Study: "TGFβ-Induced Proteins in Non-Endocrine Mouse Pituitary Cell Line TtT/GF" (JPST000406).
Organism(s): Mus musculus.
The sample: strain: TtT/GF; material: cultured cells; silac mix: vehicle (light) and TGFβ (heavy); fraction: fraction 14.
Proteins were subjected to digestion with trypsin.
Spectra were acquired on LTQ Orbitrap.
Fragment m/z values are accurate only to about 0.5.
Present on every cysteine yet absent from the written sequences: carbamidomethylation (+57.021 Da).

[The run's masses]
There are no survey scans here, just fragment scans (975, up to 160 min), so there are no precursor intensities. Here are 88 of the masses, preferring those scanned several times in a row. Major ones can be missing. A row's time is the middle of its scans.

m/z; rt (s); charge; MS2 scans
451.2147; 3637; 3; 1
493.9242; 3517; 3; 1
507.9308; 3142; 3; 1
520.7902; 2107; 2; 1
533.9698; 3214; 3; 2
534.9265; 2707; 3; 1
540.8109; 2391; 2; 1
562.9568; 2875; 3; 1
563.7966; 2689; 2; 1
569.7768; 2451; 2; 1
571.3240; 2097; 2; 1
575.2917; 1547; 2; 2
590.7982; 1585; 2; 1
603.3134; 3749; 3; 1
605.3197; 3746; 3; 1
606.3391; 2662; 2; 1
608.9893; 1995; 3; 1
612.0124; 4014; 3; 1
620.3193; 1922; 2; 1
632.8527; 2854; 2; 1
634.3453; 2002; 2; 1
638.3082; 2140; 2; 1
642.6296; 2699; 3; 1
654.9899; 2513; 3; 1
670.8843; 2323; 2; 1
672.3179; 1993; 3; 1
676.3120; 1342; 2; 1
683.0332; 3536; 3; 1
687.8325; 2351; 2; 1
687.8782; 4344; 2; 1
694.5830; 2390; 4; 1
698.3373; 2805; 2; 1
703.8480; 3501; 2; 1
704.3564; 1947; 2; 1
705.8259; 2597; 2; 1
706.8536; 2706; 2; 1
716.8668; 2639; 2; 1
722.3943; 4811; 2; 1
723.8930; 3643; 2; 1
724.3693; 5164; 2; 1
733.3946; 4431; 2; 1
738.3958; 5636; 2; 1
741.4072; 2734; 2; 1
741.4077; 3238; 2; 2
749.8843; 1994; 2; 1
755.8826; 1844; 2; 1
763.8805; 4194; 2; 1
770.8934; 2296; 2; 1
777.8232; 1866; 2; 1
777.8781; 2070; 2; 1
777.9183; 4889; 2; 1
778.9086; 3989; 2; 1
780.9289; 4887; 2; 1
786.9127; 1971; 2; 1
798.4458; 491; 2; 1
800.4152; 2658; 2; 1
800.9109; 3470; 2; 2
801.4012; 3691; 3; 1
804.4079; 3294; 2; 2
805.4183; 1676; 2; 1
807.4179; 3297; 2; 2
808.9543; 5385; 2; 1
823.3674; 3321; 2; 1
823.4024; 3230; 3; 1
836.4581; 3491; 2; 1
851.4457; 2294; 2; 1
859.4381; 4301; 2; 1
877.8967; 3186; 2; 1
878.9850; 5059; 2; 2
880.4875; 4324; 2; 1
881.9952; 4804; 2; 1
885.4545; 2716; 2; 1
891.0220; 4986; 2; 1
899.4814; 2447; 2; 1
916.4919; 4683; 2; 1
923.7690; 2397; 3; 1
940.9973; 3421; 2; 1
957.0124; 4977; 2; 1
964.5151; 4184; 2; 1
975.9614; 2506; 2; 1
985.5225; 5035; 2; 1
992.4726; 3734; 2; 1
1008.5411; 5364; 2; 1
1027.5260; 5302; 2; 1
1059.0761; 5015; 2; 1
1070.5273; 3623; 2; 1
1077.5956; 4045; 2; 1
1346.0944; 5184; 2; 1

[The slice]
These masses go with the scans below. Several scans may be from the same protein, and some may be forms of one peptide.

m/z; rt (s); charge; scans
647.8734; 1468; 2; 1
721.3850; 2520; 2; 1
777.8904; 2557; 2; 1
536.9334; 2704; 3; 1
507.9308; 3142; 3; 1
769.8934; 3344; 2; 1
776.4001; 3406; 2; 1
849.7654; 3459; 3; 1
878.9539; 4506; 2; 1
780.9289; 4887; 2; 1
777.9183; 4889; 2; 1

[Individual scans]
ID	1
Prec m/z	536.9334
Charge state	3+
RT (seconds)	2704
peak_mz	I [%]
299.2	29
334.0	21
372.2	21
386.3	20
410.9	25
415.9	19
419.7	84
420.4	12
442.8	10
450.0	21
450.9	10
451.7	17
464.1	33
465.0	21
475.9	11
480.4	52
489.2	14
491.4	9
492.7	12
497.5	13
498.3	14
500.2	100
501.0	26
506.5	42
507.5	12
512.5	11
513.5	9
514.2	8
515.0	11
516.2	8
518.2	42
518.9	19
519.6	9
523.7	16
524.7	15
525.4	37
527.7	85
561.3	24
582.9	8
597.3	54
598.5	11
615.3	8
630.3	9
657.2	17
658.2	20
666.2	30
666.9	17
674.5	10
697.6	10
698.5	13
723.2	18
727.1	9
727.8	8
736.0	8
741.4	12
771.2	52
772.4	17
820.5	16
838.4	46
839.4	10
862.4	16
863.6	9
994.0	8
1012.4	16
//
Peak annotations:
- y5²⁺, 299.2
- b6²⁺, 386.3
- y8²⁺, 419.7
- y4, 500.2
- y4 13C, 501.0
- b9²⁺, 506.5
- y5, 597.3
- b5, 658.2
- y7, 741.4
- b6, 771.2
- y8, 838.4
- y8 13C, 839.4
- b9, 1012.4
Match: YNDQHIPGSPFTAR[Label:13C(6)], firm, 99%

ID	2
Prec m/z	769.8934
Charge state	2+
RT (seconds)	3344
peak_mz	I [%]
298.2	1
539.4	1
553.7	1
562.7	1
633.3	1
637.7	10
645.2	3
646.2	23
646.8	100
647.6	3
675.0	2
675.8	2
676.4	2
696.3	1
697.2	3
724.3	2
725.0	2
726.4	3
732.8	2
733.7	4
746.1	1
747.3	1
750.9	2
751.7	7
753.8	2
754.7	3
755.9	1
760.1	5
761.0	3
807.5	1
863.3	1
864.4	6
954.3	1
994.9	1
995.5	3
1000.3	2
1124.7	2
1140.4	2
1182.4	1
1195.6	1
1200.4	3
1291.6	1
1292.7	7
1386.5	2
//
Peak annotations:
- y12-H2O²⁺, 637.7
- y12²⁺, 646.8
- y6, 676.4
- y8, 864.4
- y9, 995.5
- b11, 1200.4
- y12, 1292.7
Match: FVPAEMGMHTVSVK[Label:13C(6)], firm, 99%

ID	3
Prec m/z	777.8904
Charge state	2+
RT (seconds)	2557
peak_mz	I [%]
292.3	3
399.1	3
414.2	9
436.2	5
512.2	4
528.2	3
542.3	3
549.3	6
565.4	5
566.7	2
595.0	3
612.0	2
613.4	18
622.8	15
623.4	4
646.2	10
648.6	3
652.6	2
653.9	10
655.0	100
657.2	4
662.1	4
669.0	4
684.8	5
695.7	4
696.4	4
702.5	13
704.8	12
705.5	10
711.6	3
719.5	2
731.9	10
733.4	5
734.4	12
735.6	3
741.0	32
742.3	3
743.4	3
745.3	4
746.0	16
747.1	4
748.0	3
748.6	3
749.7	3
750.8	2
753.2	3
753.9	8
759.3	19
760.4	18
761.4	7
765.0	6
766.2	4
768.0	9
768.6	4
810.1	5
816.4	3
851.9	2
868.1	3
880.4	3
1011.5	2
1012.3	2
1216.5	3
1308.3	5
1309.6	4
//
Against scan 2, the neutral mass is about 15.99 Da heavier. Moved by the same mass, divided by the ion's charge: scan 2's b11 to 1216.5, y8 to 880.4, y9 to 1011.5, y12²⁺ to 655.0.
Peak annotations:
- y12²⁺, 655.0
- b6-H2O, 657.2
- y13²⁺, 704.8
- y8, 880.4
- y9, 1011.5
- b11, 1216.5
Match: FVPAEMGM[Oxidation]HTVSVK[Label:13C(6)], good, 85%; alternatively FVPAEM[Oxidation]GMHTVSVK[Label:13C(6)], speculative, 5%
Positional isomers that this scan does not fully resolve.

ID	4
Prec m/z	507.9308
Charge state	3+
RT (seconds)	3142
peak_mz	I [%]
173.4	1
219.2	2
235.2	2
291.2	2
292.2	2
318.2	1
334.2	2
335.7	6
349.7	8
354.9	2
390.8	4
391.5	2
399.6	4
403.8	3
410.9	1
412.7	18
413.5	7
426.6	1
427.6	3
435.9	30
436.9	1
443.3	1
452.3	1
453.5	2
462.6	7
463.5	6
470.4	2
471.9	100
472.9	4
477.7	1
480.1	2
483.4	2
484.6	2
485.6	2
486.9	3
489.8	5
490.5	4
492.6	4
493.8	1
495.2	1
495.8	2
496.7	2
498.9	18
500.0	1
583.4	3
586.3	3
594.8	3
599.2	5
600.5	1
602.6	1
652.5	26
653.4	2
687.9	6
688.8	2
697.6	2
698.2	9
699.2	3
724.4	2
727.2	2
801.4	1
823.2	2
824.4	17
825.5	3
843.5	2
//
Peak annotations:
- b6²⁺, 349.7
- y8²⁺, 412.7
- b9²⁺, 470.4
- y11²⁺, 594.8
- b5, 599.2
- y12²⁺, 652.5
- y13²⁺, 687.9
- b6, 698.2
- b6 13C, 699.2
- y8, 824.4
- y8 13C, 825.5
Match: FADQHVPGSPFSVK[Label:13C(6)], firm, 99%

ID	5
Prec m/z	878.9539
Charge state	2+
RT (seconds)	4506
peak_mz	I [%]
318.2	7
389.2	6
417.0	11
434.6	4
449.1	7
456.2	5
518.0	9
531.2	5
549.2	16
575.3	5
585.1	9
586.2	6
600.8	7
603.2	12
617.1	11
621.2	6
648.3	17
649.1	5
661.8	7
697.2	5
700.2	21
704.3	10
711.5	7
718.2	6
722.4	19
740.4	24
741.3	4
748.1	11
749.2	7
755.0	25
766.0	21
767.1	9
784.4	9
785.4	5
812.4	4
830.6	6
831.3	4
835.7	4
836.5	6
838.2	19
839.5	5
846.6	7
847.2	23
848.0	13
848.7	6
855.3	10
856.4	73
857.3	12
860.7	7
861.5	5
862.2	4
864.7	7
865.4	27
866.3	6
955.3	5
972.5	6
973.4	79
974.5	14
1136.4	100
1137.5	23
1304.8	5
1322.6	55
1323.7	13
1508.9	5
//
Peak annotations:
- b3-H2O, 318.2
- y7²⁺, 389.2
- b4-H2O, 417.0
- y5-H2O, 531.2
- y5, 549.2
- b5-H2O, 603.2
- b5, 621.2
- y6, 648.3
- y6 13C, 649.1
- y11²⁺, 661.8
- y12²⁺, 711.5
- y13²⁺, 755.0
- b6, 784.4
- b6 13C, 785.4
- a7, 855.3
- y8-H2O, 856.4
- b7-H2O, 865.4
- b7-H2O 13C, 866.3
- y9, 973.4
- y9 13C, 974.5
- y10, 1136.4
- y10 13C, 1137.5
- y11, 1322.6
- y11 13C, 1323.7
Match: TFSVWYVPEVTGTHK[Label:13C(6)], firm, 99%

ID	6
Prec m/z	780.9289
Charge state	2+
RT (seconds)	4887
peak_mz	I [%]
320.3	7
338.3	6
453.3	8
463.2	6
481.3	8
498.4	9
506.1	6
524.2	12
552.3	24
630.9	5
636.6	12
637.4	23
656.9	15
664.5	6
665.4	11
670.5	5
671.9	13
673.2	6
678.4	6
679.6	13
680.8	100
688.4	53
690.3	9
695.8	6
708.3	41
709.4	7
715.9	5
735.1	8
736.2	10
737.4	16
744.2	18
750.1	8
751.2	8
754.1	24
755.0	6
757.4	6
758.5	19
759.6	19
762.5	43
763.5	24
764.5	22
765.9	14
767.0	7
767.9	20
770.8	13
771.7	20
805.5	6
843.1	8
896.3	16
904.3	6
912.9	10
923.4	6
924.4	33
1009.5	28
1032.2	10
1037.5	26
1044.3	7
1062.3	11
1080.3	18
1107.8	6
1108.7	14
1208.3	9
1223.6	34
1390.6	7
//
Peak annotations:
- b3-H2O, 320.3
- b3, 338.3
- b4, 453.3
- y4-H2O, 463.2
- y4, 481.3
- b5-H2O, 506.1
- b5, 524.2
- y5, 552.3
- b6, 637.4
- y6, 665.4
- y12²⁺, 680.8
- y13²⁺, 737.4
- prec-H2O²⁺, 771.7
- b8, 896.3
- y8, 924.4
- b9, 1009.5
- y9, 1037.5
- b10, 1080.3
- y10, 1108.7
- y11, 1223.6
- b13-H2O, 1390.6
Match: SLHDALCVLAQTVK[Label:13C(6)], firm, 99%

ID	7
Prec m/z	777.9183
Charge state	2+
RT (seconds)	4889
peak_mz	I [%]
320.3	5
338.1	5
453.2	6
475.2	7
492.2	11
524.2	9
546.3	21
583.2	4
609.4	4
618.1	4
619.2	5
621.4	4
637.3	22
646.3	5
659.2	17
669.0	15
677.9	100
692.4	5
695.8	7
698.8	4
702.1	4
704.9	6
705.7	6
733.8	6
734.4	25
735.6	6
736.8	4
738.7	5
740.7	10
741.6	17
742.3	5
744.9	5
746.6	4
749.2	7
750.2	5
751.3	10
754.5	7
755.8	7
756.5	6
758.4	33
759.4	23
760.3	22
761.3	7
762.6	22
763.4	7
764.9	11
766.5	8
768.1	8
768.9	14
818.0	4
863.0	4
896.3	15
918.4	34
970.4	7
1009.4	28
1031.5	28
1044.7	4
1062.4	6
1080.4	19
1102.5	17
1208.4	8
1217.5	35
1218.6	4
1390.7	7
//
Relative to scan 6, the neutral mass is about 6.02 Da lighter. Shared peaks include that scan's b3, b4, b5, b6, b8, b9 and b10. Shifted by that mass: that scan's y4 to 475.2, y5 to 546.3, y6 to 659.2, y8 to 918.4, y9 to 1031.5.
Peak annotations:
- b3, 338.1
- b4, 453.2
- y4, 475.2
- b5, 524.2
- y5, 546.3
- b6-H2O, 619.2
- b6, 637.3
- y6, 659.2
- y12-H2O²⁺, 669.0
- y12²⁺, 677.9
- y13²⁺, 734.4
- y7, 758.4
- prec-H2O²⁺, 768.9
- b8, 896.3
- y8, 918.4
- b9, 1009.4
- y9, 1031.5
- b10-H2O, 1062.4
- b10, 1080.4
- y10, 1102.5
- b11, 1208.4
- y11, 1217.5
- y11 13C, 1218.6
- b13-H2O, 1390.7
Match: SLHDALCVLAQTVK, firm, 99%

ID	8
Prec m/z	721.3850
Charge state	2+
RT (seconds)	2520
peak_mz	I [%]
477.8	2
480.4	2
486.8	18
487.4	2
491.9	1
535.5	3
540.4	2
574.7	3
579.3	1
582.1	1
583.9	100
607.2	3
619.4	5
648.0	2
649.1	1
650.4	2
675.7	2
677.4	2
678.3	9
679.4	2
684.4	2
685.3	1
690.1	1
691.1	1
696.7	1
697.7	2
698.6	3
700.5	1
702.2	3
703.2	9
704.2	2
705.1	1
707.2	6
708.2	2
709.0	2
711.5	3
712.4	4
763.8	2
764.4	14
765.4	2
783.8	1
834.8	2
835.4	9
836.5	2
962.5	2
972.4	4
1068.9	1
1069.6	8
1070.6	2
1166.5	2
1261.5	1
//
Peak annotations:
- y10²⁺, 486.8
- y11²⁺, 535.5
- y12²⁺, 583.9
- b6, 607.2
- y13²⁺, 619.4
- y14²⁺, 648.0
- b7, 678.3
- b7 13C, 679.4
- prec-H2O²⁺, 712.4
- y8, 764.4
- y8 13C, 765.4
- y9, 835.4
- y9 13C, 836.5
- y10, 972.4
- y11, 1069.6
- y11 13C, 1070.6
- y12, 1166.5
Match: FGAPPHAGGGIGLER[Label:13C(6)], firm, 99%

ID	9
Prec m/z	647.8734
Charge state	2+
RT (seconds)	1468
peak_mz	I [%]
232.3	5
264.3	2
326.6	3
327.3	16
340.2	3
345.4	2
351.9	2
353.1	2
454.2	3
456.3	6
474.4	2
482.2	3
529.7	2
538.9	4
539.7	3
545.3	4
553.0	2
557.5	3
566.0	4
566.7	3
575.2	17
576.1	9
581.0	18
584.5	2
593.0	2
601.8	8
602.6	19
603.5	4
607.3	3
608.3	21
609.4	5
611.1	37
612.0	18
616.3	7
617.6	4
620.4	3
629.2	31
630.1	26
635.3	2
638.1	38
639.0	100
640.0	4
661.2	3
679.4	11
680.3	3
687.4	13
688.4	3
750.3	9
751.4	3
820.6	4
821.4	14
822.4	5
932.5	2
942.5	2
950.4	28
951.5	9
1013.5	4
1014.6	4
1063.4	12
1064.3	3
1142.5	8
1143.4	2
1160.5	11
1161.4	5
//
Peak annotations:
- y7²⁺, 340.2
- y3, 353.1
- y4, 454.2
- b4-H2O, 456.3
- b5, 545.3
- y12²⁺, 581.0
- y6, 608.3
- y6 13C, 609.4
- b6, 616.3
- prec-H2O²⁺, 639.0
- y7-H2O, 661.2
- y7, 679.4
- y7 13C, 680.3
- b7, 687.4
- b7 13C, 688.4
- y8, 750.3
- y8 13C, 751.4
- y9, 821.4
- y9 13C, 822.4
- b10, 942.5
- y10, 950.4
- y10 13C, 951.5
- b11, 1013.5
- y11, 1063.4
- y11 13C, 1064.3
- b12, 1142.5
- b12 13C, 1143.4
- y12, 1160.5
- y12 13C, 1161.4
Match: K[Label:13C(6)]PLEAAAPGTAEK[Label:13C(6)], firm, 99%

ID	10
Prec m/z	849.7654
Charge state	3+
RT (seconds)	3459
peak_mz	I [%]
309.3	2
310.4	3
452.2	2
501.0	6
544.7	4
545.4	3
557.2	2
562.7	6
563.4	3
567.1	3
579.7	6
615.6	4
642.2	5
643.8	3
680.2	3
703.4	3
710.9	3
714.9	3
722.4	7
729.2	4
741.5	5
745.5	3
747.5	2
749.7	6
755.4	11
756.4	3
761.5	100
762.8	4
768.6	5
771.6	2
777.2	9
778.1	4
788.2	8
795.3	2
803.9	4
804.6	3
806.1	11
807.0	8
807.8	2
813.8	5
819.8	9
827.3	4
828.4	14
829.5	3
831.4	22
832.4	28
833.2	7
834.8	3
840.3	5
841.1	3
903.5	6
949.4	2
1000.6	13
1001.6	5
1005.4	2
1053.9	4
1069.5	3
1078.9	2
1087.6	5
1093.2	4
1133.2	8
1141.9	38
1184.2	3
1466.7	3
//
Peak annotations:
- y4, 545.4
- y12²⁺, 615.6
- y6, 745.5
- y23-H2O³⁺, 755.4
- y23³⁺, 761.5
- y24³⁺, 806.1
- y7, 832.4
- y8, 903.5
- y9, 1000.6
- y9 13C, 1001.6
- b10, 1005.4
- y10-H2O, 1069.5
- y10, 1087.6
- y22²⁺, 1093.2
- y23²⁺, 1141.9
- b24²⁺, 1184.2
Match: MK[Label:13C(6)]PPAACAGDVVDAASPASTVNHLR[Label:13C(6)], firm, 99%

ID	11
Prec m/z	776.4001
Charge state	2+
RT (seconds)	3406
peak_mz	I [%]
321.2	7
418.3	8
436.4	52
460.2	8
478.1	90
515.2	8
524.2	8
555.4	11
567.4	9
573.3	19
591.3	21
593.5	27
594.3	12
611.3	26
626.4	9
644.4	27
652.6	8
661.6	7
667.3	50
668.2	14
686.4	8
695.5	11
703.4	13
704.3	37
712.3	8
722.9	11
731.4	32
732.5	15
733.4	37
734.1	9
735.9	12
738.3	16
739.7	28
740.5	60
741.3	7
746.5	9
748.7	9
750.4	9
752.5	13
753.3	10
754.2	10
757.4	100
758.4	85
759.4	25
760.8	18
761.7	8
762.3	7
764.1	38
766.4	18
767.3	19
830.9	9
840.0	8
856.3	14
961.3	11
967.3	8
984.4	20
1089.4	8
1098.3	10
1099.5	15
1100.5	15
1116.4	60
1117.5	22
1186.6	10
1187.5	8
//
Peak annotations:
- y3-H2O, 321.2
- y4-H2O, 418.3
- y4, 436.4
- y5, 573.3
- y6, 644.4
- y12²⁺, 667.3
- y13²⁺, 733.4
- y7, 757.4
- y10, 1099.5
- b10, 1116.4
- b10 13C, 1117.5
- y11, 1186.6
- y11 13C, 1187.5
Match: SMFSDQVLAHPSVK[Label:13C(6)], firm, 99%

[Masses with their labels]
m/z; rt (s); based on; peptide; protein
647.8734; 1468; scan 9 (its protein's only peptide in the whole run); K[Label:13C(6)]PLEAAAPGTAEK[Label:13C(6)]; Serpinh1 (rests on one peptide)
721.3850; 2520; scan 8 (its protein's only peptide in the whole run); FGAPPHAGGGIGLER[Label:13C(6)]; Dars1 (rests on one peptide)
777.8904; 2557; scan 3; FVPAEMGM[Oxidation]HTVSVK[Label:13C(6)] (site uncertain); Flna
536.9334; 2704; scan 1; YNDQHIPGSPFTAR[Label:13C(6)]; Flna
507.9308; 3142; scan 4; FADQHVPGSPFSVK[Label:13C(6)]; Flna
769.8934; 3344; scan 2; FVPAEMGMHTVSVK[Label:13C(6)]; Flna
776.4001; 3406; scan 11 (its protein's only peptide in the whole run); SMFSDQVLAHPSVK[Label:13C(6)]; Tfip11 (rests on one peptide)
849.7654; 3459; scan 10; MK[Label:13C(6)]PPAACAGDVVDAASPASTVNHLR[Label:13C(6)]; Thop1
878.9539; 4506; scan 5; TFSVWYVPEVTGTHK[Label:13C(6)]; Flna
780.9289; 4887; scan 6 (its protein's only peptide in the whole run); SLHDALCVLAQTVK[Label:13C(6)]; Cct2 (rests on one peptide)
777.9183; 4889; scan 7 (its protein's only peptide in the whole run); SLHDALCVLAQTVK; Cct2 (rests on one peptide)

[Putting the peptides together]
- Scans 1, 2, 3, 4 and 5: 4 peptides of Filamin-A (Flna, Q8BTM8). These scans cover residues 341-355, 1938-1951, 2120-2133 and 2202-2215 of its 2647 residues.